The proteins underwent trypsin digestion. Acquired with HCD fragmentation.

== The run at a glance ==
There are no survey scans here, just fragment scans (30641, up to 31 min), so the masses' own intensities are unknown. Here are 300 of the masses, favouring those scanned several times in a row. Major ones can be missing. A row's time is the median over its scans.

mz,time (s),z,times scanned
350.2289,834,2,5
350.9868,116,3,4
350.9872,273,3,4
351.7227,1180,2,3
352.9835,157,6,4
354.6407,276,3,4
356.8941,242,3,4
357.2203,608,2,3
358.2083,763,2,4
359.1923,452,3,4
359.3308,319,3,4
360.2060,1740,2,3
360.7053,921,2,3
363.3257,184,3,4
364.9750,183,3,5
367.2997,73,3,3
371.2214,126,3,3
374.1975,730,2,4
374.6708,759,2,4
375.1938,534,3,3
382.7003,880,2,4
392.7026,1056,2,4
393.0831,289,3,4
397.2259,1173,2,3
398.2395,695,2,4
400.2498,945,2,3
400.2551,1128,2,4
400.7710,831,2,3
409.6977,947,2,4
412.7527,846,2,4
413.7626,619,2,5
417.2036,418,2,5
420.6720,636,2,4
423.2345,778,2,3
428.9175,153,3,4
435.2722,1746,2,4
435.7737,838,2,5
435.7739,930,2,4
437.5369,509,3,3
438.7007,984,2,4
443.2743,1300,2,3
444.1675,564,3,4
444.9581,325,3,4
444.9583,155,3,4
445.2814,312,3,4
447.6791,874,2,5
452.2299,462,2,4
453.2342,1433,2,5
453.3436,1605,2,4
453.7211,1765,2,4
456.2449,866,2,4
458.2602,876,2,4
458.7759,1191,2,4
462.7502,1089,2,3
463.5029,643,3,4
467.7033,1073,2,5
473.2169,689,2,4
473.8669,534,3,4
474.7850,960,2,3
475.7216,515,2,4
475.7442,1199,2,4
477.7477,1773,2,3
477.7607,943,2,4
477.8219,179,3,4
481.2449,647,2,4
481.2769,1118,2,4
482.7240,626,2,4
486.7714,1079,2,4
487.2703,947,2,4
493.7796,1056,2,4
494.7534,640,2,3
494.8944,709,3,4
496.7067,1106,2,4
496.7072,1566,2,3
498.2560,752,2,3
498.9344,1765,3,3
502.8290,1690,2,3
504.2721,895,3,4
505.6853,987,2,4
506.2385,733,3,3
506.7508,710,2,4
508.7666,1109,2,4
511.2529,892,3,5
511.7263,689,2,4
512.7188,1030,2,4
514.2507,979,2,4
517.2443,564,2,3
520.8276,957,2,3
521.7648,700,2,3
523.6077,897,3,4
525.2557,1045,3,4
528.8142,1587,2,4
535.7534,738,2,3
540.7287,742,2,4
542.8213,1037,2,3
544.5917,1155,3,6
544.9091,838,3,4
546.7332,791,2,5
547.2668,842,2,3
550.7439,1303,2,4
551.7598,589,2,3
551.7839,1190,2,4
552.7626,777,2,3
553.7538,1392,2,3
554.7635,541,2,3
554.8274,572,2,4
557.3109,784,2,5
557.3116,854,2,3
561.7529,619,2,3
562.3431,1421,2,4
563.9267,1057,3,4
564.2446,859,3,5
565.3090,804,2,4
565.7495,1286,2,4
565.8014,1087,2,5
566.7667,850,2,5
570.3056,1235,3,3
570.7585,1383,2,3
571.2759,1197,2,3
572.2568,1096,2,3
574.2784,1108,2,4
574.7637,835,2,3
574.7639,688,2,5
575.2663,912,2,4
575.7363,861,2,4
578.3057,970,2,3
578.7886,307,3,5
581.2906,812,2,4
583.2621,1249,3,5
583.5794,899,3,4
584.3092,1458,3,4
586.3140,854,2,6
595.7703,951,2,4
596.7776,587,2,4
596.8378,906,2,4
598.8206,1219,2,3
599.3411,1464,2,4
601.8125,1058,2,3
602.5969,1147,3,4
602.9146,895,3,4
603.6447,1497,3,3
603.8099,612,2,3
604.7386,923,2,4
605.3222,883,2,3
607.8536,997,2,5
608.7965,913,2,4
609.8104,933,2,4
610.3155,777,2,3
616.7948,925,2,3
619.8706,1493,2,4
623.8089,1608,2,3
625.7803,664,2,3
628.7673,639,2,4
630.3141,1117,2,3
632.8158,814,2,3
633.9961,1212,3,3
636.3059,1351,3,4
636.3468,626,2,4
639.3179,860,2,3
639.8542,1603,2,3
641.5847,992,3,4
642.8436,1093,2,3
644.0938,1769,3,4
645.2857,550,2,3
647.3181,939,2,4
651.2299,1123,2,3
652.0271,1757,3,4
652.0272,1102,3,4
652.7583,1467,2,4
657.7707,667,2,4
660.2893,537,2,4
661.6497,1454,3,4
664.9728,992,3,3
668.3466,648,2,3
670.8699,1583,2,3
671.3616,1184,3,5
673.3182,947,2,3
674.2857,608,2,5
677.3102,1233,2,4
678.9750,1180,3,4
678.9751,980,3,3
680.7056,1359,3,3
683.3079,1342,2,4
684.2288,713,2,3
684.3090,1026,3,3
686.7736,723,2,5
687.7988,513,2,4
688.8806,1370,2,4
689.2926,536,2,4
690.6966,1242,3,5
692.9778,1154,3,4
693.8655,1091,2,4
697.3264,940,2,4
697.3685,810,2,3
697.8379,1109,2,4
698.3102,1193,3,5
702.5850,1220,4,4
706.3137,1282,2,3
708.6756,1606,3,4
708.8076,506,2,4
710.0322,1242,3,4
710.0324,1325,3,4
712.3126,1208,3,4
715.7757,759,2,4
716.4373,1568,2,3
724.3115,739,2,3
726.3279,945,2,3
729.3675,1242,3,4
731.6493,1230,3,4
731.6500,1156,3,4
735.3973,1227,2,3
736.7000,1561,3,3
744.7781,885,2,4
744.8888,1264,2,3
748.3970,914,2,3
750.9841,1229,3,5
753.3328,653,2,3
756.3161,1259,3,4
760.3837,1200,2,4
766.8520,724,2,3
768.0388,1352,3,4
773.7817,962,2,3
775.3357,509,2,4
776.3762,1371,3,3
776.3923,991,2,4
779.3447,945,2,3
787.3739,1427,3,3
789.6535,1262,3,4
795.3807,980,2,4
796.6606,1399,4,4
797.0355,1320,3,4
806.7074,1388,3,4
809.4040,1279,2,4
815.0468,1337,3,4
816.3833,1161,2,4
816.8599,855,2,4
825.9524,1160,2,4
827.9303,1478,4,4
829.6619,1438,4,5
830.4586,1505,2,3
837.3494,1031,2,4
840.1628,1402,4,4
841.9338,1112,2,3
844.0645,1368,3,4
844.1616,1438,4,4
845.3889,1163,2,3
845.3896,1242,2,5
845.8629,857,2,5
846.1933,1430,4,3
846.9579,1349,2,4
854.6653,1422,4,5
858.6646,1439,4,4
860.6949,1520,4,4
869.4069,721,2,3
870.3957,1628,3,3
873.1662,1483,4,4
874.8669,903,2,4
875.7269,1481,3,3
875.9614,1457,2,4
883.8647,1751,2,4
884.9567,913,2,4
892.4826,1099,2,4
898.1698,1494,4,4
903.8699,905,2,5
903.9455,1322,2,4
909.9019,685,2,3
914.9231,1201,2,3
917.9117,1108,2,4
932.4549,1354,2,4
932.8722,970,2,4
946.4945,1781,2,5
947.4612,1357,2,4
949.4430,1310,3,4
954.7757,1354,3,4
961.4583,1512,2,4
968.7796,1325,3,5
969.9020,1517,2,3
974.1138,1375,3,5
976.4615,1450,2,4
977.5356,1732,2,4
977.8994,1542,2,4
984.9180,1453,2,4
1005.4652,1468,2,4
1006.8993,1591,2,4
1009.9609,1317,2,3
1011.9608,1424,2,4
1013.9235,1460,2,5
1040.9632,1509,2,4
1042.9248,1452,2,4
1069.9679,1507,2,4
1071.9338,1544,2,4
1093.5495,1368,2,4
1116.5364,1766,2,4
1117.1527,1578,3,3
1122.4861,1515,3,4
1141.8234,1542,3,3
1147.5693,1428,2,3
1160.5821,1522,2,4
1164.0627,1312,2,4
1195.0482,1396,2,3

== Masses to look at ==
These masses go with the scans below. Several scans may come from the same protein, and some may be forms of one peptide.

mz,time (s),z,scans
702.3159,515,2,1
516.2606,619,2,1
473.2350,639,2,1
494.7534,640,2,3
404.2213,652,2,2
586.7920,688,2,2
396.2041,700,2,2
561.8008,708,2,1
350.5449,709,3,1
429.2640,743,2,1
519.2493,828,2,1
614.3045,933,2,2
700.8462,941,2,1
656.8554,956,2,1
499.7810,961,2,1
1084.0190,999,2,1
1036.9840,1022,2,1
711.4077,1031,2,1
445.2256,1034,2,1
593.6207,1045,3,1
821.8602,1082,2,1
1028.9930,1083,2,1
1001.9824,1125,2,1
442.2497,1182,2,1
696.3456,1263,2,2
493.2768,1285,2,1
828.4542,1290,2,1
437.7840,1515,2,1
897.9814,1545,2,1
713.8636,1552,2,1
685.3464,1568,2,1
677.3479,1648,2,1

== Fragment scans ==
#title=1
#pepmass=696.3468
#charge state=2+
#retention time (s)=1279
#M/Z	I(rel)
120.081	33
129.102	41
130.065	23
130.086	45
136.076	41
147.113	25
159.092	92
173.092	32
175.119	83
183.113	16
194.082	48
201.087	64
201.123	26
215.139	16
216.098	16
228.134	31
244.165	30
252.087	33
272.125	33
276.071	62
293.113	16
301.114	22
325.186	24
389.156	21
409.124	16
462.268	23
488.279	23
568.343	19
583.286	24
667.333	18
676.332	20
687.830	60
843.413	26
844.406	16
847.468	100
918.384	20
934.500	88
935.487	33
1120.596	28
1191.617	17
Peaks accounted for: 175.119 is y1 +R; 488.279 is y4 +VVD; 847.468 is y7 +PYV; 934.500 is y8 +S; 1191.617 is y10 +AW; 201.087 is b2 +AE; 272.125 is b3 +A; 173.092 is a2; 136.076 is Y immonium; 159.092 is W immonium
Hits:
  AEAWSPYVVVDR - good

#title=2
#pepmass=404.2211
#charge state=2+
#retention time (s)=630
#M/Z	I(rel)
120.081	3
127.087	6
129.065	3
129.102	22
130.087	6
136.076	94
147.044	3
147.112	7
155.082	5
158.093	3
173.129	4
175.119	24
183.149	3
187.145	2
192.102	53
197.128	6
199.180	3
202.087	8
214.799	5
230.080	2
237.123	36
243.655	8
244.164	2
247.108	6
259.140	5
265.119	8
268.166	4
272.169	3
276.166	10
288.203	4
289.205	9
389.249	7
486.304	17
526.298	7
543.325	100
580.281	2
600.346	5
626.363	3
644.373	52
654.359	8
Peaks accounted for: 175.119 is y1 +R; 276.166 is y2 +T; 389.249 is y3 +I; 486.304 is y4 +P; 243.655 is y4²⁺; 543.325 is y5 +G; 272.169 is y5²⁺; 644.373 is y6 +T; 265.119 is b2 +YT; 158.093 is y1-NH3; 259.140 is y2-NH3; 526.298 is y5-NH3; 626.363 is y6-H2O; 247.108 is b2-H2O; 237.123 is a2; 127.087 is internal GP-CO; 155.082 is internal GP; 268.166 is internal GPI; 136.076 is Y immonium
Hits:
  YTGPITR - firm

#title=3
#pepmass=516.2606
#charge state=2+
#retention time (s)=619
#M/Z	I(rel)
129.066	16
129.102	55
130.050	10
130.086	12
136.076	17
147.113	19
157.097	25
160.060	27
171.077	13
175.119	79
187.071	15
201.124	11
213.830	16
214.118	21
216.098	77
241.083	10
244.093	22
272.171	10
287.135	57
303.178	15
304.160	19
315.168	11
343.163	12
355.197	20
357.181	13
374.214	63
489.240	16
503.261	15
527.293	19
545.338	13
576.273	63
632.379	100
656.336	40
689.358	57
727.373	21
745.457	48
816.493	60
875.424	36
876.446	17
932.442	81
Peaks accounted for: 175.119 is y1 +R; 303.178 is y3 +GA; 374.214 is y4 +A; 489.240 is y5 +D; 576.273 is y6 +S; 689.358 is y7 +L; 875.424 is y9 +GE; 932.442 is y10 +G; 157.097 is b2 +VG; 214.118 is b3 +G; 343.163 is b4 +E; 129.102 is a2; 315.168 is a4; 129.066 is internal AG; 187.071 is internal GE; 201.124 is internal LS; 244.093 is internal GGE
Hits:
  VGGELSDAGAR - firm
Probably mixed in: TNAISEIKR [z=2] - 216.098 is b2; 287.135 is b3; 545.338 is y4; 745.457 is y6; 816.493 is y7

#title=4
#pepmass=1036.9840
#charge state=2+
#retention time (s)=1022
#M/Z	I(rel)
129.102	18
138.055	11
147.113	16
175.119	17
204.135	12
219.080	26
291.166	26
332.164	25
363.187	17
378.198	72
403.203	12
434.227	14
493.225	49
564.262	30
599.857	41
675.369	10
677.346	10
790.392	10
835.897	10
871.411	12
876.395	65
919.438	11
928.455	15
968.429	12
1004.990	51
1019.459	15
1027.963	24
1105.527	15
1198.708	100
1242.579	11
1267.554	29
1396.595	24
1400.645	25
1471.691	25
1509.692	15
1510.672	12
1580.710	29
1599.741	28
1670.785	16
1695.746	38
Peaks accounted for: no assignments
Hits: no reliable match

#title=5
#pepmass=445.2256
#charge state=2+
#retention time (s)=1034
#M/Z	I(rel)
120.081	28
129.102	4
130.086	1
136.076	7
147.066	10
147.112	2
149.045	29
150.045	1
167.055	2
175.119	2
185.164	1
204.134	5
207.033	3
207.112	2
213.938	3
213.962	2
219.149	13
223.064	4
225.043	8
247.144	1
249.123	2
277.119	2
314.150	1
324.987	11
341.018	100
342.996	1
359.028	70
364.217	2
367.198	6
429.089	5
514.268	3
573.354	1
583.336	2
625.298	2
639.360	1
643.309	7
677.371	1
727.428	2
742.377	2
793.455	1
Peaks accounted for: 147.112 is y1 +K; 204.134 is y2 +G; 367.198 is y3 +Y; 514.268 is y4 +F; 643.309 is y5 +E; 742.377 is y6 +V; 247.144 is b2 +FV; 129.102 is y1-H2O; 130.086 is y1-NH3; 249.123 is y4-NH3²⁺; 625.298 is y5-H2O; 219.149 is a2; 120.081 is F immonium; 136.076 is Y immonium
Hits:
  FVEFYGK - firm

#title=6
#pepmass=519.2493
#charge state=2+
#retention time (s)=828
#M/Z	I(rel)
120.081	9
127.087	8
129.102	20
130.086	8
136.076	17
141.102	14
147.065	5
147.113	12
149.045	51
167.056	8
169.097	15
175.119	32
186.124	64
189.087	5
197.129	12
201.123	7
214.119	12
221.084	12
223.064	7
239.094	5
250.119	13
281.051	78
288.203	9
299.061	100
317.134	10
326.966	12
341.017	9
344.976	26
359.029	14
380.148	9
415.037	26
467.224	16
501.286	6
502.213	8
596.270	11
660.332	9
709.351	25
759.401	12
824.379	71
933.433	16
Peaks accounted for: 175.119 is y1 +R; 467.224 is y3 +YE; 596.270 is y4 +E; 709.351 is y5 +L; 824.379 is y6 +D; 214.119 is b2 +NV; 186.124 is a2; 136.076 is Y immonium
Hits:
  NVDLEYER - firm

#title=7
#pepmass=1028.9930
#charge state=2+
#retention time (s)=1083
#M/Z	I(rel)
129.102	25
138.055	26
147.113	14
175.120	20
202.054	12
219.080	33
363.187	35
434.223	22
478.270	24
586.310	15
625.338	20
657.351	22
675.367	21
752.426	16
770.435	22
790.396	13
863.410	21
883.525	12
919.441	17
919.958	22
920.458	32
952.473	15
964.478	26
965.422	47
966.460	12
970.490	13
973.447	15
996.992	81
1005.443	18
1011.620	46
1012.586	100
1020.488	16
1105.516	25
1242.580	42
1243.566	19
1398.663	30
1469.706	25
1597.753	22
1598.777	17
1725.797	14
Peaks accounted for: 147.113 is y1 +K; 363.187 is y3 +SE; 434.223 is y4 +A; 675.367 is y6 +QL; 790.396 is y7 +D; 919.441 is y8 +E; 1105.516 is y9 +W; 1242.580 is y10 +H; 1398.663 is y12 +GV; 1469.706 is y13 +A; 1597.753 is y15 +GA; 1725.797 is y17 +GA; 863.410 is y17²⁺; 919.958 is y18²⁺ +I; 219.080 is b2 +AM(+15.99); 952.473 is b11; 129.102 is y1-H2O; 657.351 is y6-H2O; 996.992 is prec-CH4SO²⁺; 1020.488 is prec-NH3²⁺; 920.458 is y18²⁺ 13C
Hits:
  AM(+15.99)IGAGAAGVHWEDQLASEK - firm

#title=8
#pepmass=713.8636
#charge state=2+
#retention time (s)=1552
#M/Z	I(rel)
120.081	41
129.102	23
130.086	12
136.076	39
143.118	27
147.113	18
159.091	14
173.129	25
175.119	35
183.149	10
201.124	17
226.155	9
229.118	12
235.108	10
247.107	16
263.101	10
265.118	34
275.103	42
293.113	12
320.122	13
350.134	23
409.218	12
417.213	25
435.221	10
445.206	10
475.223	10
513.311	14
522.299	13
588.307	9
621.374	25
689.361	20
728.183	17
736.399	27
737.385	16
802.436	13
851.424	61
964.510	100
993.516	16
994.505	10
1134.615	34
Peaks accounted for: 175.119 is y1 +R; 409.218 is y3 +AY; 522.299 is y4 +L; 621.374 is y5 +V; 736.399 is y6 +D; 851.424 is y7 +D; 964.510 is y8 +I; 1134.615 is y10 +GI; 293.113 is b2 +EY; 350.134 is b3 +G; 417.213 is y7-H2O²⁺; 275.103 is b2-H2O; 445.206 is b4-H2O; 265.118 is a2; 201.124 is internal ID-CO; 229.118 is internal ID; 235.108 is internal AY; 136.076 is Y immonium
Hits:
  EYGIIDDVLAYR - firm

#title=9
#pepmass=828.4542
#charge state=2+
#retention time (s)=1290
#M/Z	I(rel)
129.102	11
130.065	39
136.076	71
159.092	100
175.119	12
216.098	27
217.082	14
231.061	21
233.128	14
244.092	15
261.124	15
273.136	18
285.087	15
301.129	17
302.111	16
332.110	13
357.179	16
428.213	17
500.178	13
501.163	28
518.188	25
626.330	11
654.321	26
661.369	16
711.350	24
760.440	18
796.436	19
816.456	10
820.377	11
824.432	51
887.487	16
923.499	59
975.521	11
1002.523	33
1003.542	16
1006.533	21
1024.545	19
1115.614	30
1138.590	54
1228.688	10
Peaks accounted for: 816.456 is y9; 887.487 is y10 +A; 1002.523 is y11 +D; 1115.614 is y12 +L; 1228.688 is y13 +L; 428.213 is b4; 129.102 is y1-H2O
Hits:
  LANELLDASNGLGAAVK - good

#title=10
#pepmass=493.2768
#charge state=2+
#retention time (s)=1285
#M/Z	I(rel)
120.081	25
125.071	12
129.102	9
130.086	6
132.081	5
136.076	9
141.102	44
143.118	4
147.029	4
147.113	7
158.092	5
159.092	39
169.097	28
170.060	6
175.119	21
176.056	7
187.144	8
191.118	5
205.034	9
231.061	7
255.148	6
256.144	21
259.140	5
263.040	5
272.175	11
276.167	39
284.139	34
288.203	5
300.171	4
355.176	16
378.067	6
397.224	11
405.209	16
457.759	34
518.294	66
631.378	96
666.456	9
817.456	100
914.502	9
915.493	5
Peaks accounted for: 175.119 is y1 +R; 276.167 is y2 +T; 405.209 is y3 +E; 518.294 is y4 +L; 631.378 is y5 +L; 817.456 is y6 +W; 914.502 is y7 +P; 457.759 is y7²⁺; 169.097 is b2 +AP; 355.176 is b3 +W; 158.092 is y1-NH3; 259.140 is y2-NH3; 141.102 is a2; 256.144 is internal PW-CO; 272.175 is internal WL-CO; 284.139 is internal PW; 300.171 is internal WL; 397.224 is internal PWL; 159.092 is W immonium
Hits:
  APWLLETR - firm

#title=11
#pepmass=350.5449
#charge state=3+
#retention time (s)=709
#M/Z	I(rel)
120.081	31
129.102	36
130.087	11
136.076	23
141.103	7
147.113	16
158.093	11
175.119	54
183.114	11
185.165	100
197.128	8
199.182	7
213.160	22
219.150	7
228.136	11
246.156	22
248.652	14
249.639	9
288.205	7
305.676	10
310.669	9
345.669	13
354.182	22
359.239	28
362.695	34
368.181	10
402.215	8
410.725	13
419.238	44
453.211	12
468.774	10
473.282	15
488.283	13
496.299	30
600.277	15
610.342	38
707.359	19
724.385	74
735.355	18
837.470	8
Peaks accounted for: 175.119 is y1 +R; 246.156 is y2 +A; 359.239 is y3 +L; 496.299 is y4 +H; 248.652 is y4²⁺; 610.342 is y5 +N; 305.676 is y5²⁺; 724.385 is y6 +N; 362.695 is y6²⁺; 837.470 is y7 +I; 419.238 is y7²⁺; 468.774 is y8²⁺ +V; 213.160 is b2 +IV; 158.093 is y1-NH3; 707.359 is y6-NH3; 354.182 is y6-NH3²⁺; 410.725 is y7-NH3²⁺; 185.165 is a2; 228.136 is internal IN
Hits:
  IVINNHLAR - firm

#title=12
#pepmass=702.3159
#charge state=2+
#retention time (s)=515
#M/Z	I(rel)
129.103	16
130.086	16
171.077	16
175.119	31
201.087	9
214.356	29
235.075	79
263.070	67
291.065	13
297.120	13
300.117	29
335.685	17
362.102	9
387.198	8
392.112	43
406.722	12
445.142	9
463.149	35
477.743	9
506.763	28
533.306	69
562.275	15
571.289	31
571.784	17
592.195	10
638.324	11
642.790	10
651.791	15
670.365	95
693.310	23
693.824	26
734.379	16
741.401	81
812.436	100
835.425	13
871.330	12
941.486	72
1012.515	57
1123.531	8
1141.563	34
Peaks accounted for: 175.119 is y1 +R; 533.306 is y5; 670.365 is y6 +H; 335.685 is y6²⁺; 741.401 is y7 +A; 812.436 is y8 +A; 406.722 is y8²⁺; 941.486 is y9 +E; 1012.515 is y10 +A; 506.763 is y10²⁺; 1141.563 is y11 +E; 571.289 is y11²⁺; 651.791 is y12²⁺ +C[+58.0055]; 263.070 is b2 +TC[+58.0055]; 392.112 is b3 +E; 463.149 is b4 +A; 592.195 is b5 +E; 871.330 is b8 +AAH; 562.275 is y11-H2O²⁺; 642.790 is y12-H2O²⁺; 445.142 is b4-H2O; 235.075 is a2; 693.310 is prec-H2O²⁺; 201.087 is internal EA; 291.065 is internal C[+58.0055]E; 362.102 is internal C[+58.0055]EA
Hits:
  TC[+58.0055]EAEAAHGTVTR - good

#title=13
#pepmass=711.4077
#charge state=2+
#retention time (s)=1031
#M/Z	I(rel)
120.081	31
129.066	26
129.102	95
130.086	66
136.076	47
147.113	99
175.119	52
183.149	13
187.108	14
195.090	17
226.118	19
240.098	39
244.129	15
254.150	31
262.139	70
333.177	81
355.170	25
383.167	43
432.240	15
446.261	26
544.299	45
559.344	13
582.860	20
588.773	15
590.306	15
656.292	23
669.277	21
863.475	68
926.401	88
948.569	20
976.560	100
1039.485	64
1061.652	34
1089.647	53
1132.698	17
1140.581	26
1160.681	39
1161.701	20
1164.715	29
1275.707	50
Peaks accounted for: 147.113 is y1 +K; 262.139 is y2 +D; 333.177 is y3 +A; 446.261 is y4 +I; 559.344 is y5 +L; 1164.715 is y11; 582.860 is y11²⁺; 863.475 is b8; 432.240 is b8²⁺; 976.560 is b9 +L; 1089.647 is b10 +I; 1160.681 is b11 +A; 1275.707 is b12 +D; 129.102 is y1-H2O; 130.086 is y1-NH3; 244.129 is y2-H2O; 240.098 is b2-H2O; 948.569 is a9; 1061.652 is a10; 226.118 is internal QP
Hits:
  (+42.01)-SQPGRPVVLIADK - firm

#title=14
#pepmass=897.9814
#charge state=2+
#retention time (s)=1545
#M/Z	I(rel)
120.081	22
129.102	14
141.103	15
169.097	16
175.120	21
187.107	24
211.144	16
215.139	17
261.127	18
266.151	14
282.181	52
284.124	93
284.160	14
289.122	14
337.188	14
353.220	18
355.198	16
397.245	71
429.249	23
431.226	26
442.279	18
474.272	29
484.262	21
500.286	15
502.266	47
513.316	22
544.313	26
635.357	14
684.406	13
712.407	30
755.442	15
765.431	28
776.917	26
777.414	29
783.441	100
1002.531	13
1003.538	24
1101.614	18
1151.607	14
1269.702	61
Peaks accounted for: 1101.614 is y10; 1269.702 is y12 +PA; 635.357 is y12²⁺; 776.917 is y15²⁺ +PAD; 129.102 is y1-H2O; 215.139 is a2; 777.414 is y15²⁺ 13C
Hits:
  ELPADPAGEVINTLVEK - tentative

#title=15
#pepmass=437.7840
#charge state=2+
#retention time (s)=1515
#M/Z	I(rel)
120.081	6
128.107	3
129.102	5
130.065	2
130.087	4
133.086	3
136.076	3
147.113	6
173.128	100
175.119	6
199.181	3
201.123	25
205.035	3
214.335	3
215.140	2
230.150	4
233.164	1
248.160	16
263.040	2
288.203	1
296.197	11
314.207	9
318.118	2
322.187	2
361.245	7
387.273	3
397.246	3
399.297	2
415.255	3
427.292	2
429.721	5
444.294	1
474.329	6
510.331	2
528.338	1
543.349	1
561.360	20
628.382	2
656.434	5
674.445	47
Peaks accounted for: 147.113 is y1 +K; 248.160 is y2 +T; 361.245 is y3 +L; 474.329 is y4 +L; 561.360 is y5 +S; 674.445 is y6 +L; 201.123 is b2 +SL; 314.207 is b3 +L; 129.102 is y1-H2O; 130.087 is y1-NH3; 230.150 is y2-H2O; 543.349 is y5-H2O; 656.434 is y6-H2O; 296.197 is b3-H2O; 173.128 is a2; 215.140 is internal LT; 415.255 is internal SLLT; 427.292 is internal LLSL
Hits:
  SLLSLLTK - firm

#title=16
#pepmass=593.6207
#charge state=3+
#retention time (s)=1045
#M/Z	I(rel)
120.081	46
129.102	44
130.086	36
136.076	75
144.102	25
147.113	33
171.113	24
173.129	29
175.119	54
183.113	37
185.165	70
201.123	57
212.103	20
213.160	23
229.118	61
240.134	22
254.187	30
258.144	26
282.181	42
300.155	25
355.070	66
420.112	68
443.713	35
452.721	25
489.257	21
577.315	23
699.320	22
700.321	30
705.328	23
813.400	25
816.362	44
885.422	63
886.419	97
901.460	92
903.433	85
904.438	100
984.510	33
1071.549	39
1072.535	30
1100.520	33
Peaks accounted for: 147.113 is y1 +K; 901.460 is y8; 229.118 is b2 +ID; 300.155 is b3 +A; 129.102 is y1-H2O; 130.086 is y1-NH3; 201.123 is a2; 120.081 is F immonium; 136.076 is Y immonium
Hits:
  IDAYFGPNPSSQFHAK - good

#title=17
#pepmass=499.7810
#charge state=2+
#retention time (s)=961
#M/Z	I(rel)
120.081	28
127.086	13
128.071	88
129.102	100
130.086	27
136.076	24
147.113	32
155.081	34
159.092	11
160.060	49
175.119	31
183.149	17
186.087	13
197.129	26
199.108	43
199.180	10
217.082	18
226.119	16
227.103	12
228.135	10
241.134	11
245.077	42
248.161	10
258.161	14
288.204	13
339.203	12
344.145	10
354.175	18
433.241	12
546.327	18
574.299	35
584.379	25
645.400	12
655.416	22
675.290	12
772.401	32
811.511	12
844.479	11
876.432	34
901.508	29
Peaks accounted for: 147.113 is y1 +K; 248.161 is y2 +T; 433.241 is y4 +NA; 546.327 is y5 +L; 645.400 is y6 +V; 844.479 is y8 +AQ; 901.508 is y9 +G; 155.081 is b2 +PG; 226.119 is b3 +A; 354.175 is b4 +Q; 129.102 is y1-H2O; 130.086 is y1-NH3; 127.086 is a2
Hits:
  PGAQVLNATK - good

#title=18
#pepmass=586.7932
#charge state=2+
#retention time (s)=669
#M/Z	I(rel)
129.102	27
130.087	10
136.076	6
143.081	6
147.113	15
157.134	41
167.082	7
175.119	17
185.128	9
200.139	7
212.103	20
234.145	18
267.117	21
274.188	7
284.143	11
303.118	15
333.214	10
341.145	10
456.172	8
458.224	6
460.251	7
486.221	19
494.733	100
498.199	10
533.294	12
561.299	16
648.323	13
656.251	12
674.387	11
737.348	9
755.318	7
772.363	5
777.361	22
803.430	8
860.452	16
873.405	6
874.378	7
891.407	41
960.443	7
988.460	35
Peaks accounted for: 147.113 is y1 +K; 234.145 is y2 +S; 333.214 is y3 +V; 533.294 is y5 +AE; 648.323 is y6 +D; 777.361 is y7 +E; 891.407 is y8 +N; 988.460 is y9 +P; 494.733 is y9²⁺; 185.128 is b2 +AL; 129.102 is y1-H2O; 130.087 is y1-NH3; 874.378 is y8-NH3; 486.221 is y9-NH3²⁺; 157.134 is a2; 212.103 is internal PN; 341.145 is internal PNE; 456.172 is internal PNED; 656.251 is internal PNEDAE
Hits:
  ALPNEDAEVSK - firm

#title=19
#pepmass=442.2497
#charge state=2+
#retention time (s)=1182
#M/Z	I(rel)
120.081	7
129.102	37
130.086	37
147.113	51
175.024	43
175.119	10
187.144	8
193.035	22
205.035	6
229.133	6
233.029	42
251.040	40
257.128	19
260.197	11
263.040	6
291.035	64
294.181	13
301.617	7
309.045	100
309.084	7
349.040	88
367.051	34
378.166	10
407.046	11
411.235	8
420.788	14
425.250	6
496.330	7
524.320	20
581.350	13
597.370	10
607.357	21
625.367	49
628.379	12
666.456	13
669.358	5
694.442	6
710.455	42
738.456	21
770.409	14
Peaks accounted for: 147.113 is y1 +K; 294.181 is y2 +F; 669.358 is y5 +EFV; 770.409 is y6 +T; 129.102 is y1-H2O; 130.086 is y1-NH3; 187.144 is a2; 120.081 is F immonium
Hits:
  ITEFVFK - good

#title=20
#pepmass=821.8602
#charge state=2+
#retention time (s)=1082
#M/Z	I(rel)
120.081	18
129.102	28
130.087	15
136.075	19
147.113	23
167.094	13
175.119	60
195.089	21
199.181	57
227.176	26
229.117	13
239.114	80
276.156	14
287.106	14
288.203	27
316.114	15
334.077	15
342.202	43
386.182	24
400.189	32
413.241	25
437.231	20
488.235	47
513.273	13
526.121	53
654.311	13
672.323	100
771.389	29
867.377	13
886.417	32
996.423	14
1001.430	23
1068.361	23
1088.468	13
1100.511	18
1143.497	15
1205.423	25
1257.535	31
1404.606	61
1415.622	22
Peaks accounted for: 175.119 is y1 +R; 867.377 is y7; 996.423 is y8 +E; 1143.497 is y9 +F; 1257.535 is y10 +N; 1404.606 is y11 +F; 239.114 is b2 +TH; 386.182 is b3 +F; 120.081 is F immonium
Hits:
  THFNFETEEFGER - firm

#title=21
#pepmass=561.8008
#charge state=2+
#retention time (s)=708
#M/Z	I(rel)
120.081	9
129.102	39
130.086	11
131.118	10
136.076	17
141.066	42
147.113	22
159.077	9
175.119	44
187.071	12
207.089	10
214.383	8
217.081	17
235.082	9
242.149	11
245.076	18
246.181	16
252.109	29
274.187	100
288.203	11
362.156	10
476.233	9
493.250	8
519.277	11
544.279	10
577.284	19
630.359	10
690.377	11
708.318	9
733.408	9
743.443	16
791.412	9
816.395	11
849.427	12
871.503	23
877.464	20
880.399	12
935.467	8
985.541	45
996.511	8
Peaks accounted for: 175.119 is y1 +R; 274.187 is y2 +V; 630.359 is y5 +IQD; 743.443 is y6 +L; 871.503 is y7 +Q; 985.541 is y8 +N; 252.109 is b2 +HN; 493.250 is b4 +QL; 849.427 is b7 +IQD; 235.082 is b2-NH3; 362.156 is b3-H2O; 476.233 is b4-NH3; 242.149 is internal QL
Hits:
  HNQLIQDVR - good

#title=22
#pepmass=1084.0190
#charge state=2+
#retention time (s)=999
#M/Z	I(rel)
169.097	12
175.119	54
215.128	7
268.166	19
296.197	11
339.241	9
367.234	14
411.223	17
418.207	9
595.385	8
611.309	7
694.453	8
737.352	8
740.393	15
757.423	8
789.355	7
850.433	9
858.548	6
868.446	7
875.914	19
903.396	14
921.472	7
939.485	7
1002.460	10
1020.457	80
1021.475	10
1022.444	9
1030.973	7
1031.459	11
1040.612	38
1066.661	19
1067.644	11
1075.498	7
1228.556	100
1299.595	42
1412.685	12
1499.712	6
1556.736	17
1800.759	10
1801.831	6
Peaks accounted for: 175.119 is y1 +R; 418.207 is y4 +GAD; 789.355 is y8; 903.396 is y9 +N; 1002.460 is y10 +V; 1228.556 is y12 +PE; 1299.595 is y13 +A; 1412.685 is y14 +L; 1499.712 is y15 +S; 1556.736 is y16 +G; 169.097 is b2 +AP; 268.166 is b3 +V; 367.234 is b4 +V; 611.309 is b6 +DE; 868.446 is b9 +GSL; 939.485 is b10 +A; 737.352 is b8-H2O; 850.433 is b9-H2O; 921.472 is b10-H2O; 339.241 is a4; 1075.498 is prec-NH3²⁺; 296.197 is internal PVV; 411.223 is internal PVVD
Hits:
  APVVDEGSLAPEVNGGQEGADR - firm

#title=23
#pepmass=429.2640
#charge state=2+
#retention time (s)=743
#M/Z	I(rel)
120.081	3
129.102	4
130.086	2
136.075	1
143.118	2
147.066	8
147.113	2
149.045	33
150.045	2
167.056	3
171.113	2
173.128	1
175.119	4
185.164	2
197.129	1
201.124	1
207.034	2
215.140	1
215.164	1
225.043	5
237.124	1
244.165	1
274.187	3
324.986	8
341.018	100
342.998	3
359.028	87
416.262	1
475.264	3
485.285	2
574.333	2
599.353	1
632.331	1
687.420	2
Peaks accounted for: 175.119 is y1 +R; 475.264 is y5; 574.333 is y6 +V; 687.420 is y7 +L; 171.113 is b2 +VA; 143.118 is a2
Hits:
  VALVTGAAR - tentative
  VALNTLAR - speculative
More than one sequence is compatible with the scan.

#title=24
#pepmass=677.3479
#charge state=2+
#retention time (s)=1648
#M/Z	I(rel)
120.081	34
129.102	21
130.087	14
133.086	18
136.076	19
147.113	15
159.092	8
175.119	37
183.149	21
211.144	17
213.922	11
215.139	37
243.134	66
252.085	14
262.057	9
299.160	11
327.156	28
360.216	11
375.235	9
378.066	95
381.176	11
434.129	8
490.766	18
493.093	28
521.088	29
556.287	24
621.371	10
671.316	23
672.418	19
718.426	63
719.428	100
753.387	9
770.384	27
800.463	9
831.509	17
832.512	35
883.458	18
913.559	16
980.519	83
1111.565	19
Peaks accounted for: 175.119 is y1 +R; 556.287 is y4 +FFS; 671.316 is y5 +D; 770.384 is y6 +V; 883.458 is y7 +L; 980.519 is y8 +P; 490.766 is y8²⁺; 1111.565 is y9 +M; 243.134 is b2 +LE; 327.156 is y5-H2O²⁺; 215.139 is a2; 120.081 is F immonium
Hits:
  LEMPLVDFFSR - firm

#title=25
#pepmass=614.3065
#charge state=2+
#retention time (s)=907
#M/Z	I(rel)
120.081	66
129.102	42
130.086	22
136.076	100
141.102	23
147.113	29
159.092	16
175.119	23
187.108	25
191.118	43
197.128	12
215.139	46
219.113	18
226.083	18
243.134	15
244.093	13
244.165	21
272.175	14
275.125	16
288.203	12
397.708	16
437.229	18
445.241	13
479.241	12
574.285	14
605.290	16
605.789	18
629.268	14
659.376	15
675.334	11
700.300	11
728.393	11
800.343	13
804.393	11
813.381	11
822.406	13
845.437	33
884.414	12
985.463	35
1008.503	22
Peaks accounted for: 147.113 is y1 +K; 244.165 is y2 +P; 445.241 is y4 +SN; 659.376 is y6 +TI; 845.437 is y8 +GE; 1008.503 is y9 +Y; 219.113 is b2 +AF; 129.102 is y1-H2O; 130.086 is y1-NH3; 191.118 is a2; 605.290 is prec-NH3²⁺; 197.128 is internal TI-H2O; 215.139 is internal TI; 120.081 is F immonium; 136.076 is Y immonium; 605.789 is prec-NH3²⁺ 13C
Hits:
  AFYGETISNPK as its M+1 isotope - firm

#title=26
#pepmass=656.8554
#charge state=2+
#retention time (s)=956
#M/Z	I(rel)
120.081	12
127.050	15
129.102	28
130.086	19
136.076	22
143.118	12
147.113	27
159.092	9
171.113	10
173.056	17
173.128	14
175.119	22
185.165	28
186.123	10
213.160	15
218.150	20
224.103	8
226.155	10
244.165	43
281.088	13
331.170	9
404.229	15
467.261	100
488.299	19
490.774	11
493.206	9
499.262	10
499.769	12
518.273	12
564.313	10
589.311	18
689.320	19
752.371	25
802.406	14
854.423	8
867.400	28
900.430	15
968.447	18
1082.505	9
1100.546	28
Peaks accounted for: 147.113 is y1 +K; 499.262 is y5; 900.430 is y8 +NTW; 1100.546 is y10 +SL; 213.160 is b2 +VL; 129.102 is y1-H2O; 130.086 is y1-NH3; 185.165 is a2; 159.092 is W immonium
Hits:
  VLSLNTWHGGTK - good

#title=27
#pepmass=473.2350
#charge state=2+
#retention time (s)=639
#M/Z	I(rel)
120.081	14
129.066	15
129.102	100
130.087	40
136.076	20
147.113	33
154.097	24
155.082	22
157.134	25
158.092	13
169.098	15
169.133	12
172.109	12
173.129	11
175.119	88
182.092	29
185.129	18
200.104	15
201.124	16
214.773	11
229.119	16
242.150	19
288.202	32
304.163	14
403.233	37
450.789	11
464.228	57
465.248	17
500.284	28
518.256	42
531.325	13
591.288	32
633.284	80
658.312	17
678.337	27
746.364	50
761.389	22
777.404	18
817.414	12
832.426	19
Peaks accounted for: 175.119 is y1 +R; 304.163 is y2 +E; 403.233 is y3 +V; 518.256 is y4 +D; 633.284 is y5 +D; 746.364 is y6 +I; 817.414 is y7 +A; 200.104 is b2 +QA; 158.092 is y1-NH3; 182.092 is b2-H2O; 172.109 is a2; 464.228 is prec-H2O²⁺; 157.134 is internal AI-CO; 185.129 is internal AI; 201.124 is internal ID-CO; 229.119 is internal ID
Hits:
  QAIDDVER - firm

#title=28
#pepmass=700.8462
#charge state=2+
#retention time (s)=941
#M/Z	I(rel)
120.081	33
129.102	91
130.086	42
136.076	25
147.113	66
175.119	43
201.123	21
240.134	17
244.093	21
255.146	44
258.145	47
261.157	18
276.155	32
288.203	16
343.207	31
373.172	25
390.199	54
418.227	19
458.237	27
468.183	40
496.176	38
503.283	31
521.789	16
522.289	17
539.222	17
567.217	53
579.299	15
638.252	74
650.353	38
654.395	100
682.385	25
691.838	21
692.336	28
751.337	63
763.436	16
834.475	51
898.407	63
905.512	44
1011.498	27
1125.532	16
Peaks accounted for: 147.113 is y1 +K; 276.155 is y2 +E; 390.199 is y3 +N; 503.283 is y4 +L; 650.353 is y5 +F; 763.436 is y6 +I; 834.475 is y7 +A; 905.512 is y8 +A; 521.789 is y9²⁺ +H; 579.299 is y10²⁺ +D; 244.093 is b3 +AN(+0.98)G; 496.176 is b5 +DH; 567.217 is b6 +A; 638.252 is b7 +A; 751.337 is b8 +I; 898.407 is b9 +F; 1011.498 is b10 +L; 1125.532 is b11 +N; 129.102 is y1-H2O; 130.086 is y1-NH3; 258.145 is y2-H2O; 373.172 is y3-NH3; 468.183 is a5; 539.222 is a6; 691.838 is prec-H2O²⁺; 692.336 is prec-NH3²⁺; 120.081 is F immonium; 522.289 is y9²⁺ 13C
Hits:
  AN(+0.98)GDHAAIFLNEK - good

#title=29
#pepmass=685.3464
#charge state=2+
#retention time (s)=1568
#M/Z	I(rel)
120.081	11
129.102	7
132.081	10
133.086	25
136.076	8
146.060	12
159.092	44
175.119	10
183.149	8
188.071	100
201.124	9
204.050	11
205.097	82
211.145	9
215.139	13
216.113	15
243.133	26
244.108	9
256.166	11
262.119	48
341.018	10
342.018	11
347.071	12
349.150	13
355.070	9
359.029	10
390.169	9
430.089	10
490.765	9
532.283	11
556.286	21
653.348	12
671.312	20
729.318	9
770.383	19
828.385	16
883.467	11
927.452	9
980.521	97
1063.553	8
Against scan 24, this peptide measures about 16.00 Da heavier. Shared peaks include scan 24's b2, y1, y4, y5, y6, y7, y8 and y8²⁺.
Peaks accounted for: 175.119 is y1 +R; 556.286 is y4 +FFS; 671.312 is y5 +D; 770.383 is y6 +V; 883.467 is y7 +L; 980.521 is y8 +P; 490.765 is y8²⁺; 243.133 is b2 +LE; 390.169 is b3 +M(+15.99); 1063.553 is y9-CH4SO; 215.139 is a2; 653.348 is prec-CH4SO²⁺; 120.081 is F immonium
Hits:
  LEM(+15.99)PLVDFFSR - firm

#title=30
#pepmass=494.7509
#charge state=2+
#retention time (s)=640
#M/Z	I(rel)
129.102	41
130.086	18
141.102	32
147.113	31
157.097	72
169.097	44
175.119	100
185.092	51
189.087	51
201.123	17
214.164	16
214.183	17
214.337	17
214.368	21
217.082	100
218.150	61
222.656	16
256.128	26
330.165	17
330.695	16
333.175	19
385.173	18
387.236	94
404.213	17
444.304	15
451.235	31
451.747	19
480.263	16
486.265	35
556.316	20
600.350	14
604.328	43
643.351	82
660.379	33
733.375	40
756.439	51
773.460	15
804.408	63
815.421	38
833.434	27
Peaks accounted for: 147.113 is y1 +K; 218.150 is y2 +A; 333.175 is y3 +D; 404.213 is y4 +A; 604.328 is y6 +SI; 733.375 is y7 +E; 804.408 is y8 +A; 451.235 is y9²⁺ +P; 185.092 is b2 +SP; 256.128 is b3 +A; 385.173 is b4 +E; 129.102 is y1-H2O; 130.086 is y1-NH3; 201.123 is y2-NH3; 157.097 is a2; 330.165 is internal ESI
Hits:
  SPAESIADAK - firm

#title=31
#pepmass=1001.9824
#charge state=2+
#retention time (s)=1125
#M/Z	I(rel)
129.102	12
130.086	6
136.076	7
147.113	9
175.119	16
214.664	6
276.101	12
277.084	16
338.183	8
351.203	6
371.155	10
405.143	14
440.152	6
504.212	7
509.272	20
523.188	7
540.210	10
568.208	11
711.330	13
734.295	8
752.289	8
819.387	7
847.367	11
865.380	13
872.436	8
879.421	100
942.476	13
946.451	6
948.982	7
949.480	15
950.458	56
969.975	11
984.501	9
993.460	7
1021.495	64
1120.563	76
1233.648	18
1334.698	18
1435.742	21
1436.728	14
Peaks accounted for: 147.113 is y1 +K; 351.203 is y3 +GF; 509.272 is y5 +SA; 711.330 is y7 +SD; 879.421 is y9 +PA; 950.458 is y10 +A; 1021.495 is y11 +A; 1120.563 is y12 +V; 1233.648 is y13 +I; 1334.698 is y14 +T; 1435.742 is y15 +T; 276.101 is b3 +GAM(+15.99); 405.143 is b4 +E; 568.208 is b5 +Y; 129.102 is y1-H2O; 130.086 is y1-NH3; 504.212 is b5-CH4SO; 752.289 is b7-H2O; 819.387 is b8-CH4SO; 865.380 is b8-H2O; 540.210 is a5; 969.975 is prec-CH4SO²⁺; 993.460 is prec-NH3²⁺; 277.084 is internal M(+15.99)E; 371.155 is internal PASD; 440.152 is internal M(+15.99)EY; 136.076 is Y immonium
Hits:
  GAM(+15.99)EYTTIVAAPASDSAGFK - good

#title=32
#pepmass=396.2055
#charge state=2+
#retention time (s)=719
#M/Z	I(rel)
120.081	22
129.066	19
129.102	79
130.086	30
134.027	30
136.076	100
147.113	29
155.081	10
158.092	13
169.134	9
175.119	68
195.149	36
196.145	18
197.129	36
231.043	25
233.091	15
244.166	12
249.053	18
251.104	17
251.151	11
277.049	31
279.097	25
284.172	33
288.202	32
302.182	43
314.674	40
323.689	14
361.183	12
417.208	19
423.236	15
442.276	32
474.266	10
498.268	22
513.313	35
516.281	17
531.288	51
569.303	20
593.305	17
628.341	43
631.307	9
Peaks accounted for: 175.119 is y1 +R; 442.276 is y4 +PLG; 513.313 is y5 +A; 628.341 is y6 +D; 314.674 is y6²⁺; 279.097 is b2 +YD; 158.092 is y1-NH3; 251.104 is a2; 136.076 is Y immonium
Hits:
  YDAPLGR - good

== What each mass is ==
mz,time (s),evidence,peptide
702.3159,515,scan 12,TC[+58.0055]EAEAAHGTVTR
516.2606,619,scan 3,VGGELSDAGAR
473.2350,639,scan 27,QAIDDVER
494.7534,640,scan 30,SPAESIADAK
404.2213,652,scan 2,YTGPITR
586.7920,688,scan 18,ALPNEDAEVSK
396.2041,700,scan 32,YDAPLGR
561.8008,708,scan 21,HNQLIQDVR
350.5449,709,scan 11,IVINNHLAR
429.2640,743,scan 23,VALVTGAAR (only a guess)
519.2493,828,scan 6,NVDLEYER
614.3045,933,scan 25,AFYGETISNPK as its M+1 isotope
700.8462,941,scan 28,AN(+0.98)GDHAAIFLNEK
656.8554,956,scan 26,VLSLNTWHGGTK
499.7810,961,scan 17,PGAQVLNATK
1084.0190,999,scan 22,APVVDEGSLAPEVNGGQEGADR
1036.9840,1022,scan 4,no label
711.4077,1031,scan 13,(+42.01)-SQPGRPVVLIADK
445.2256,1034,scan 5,FVEFYGK
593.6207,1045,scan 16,IDAYFGPNPSSQFHAK
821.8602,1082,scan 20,THFNFETEEFGER
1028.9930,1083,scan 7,AM(+15.99)IGAGAAGVHWEDQLASEK
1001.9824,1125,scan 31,GAM(+15.99)EYTTIVAAPASDSAGFK
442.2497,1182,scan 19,ITEFVFK
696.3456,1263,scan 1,AEAWSPYVVVDR
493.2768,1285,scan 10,APWLLETR
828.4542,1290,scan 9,LANELLDASNGLGAAVK
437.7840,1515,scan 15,SLLSLLTK
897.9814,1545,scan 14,ELPADPAGEVINTLVEK (uncertain)
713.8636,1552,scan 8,EYGIIDDVLAYR
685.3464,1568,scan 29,LEM(+15.99)PLVDFFSR
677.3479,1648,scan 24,LEMPLVDFFSR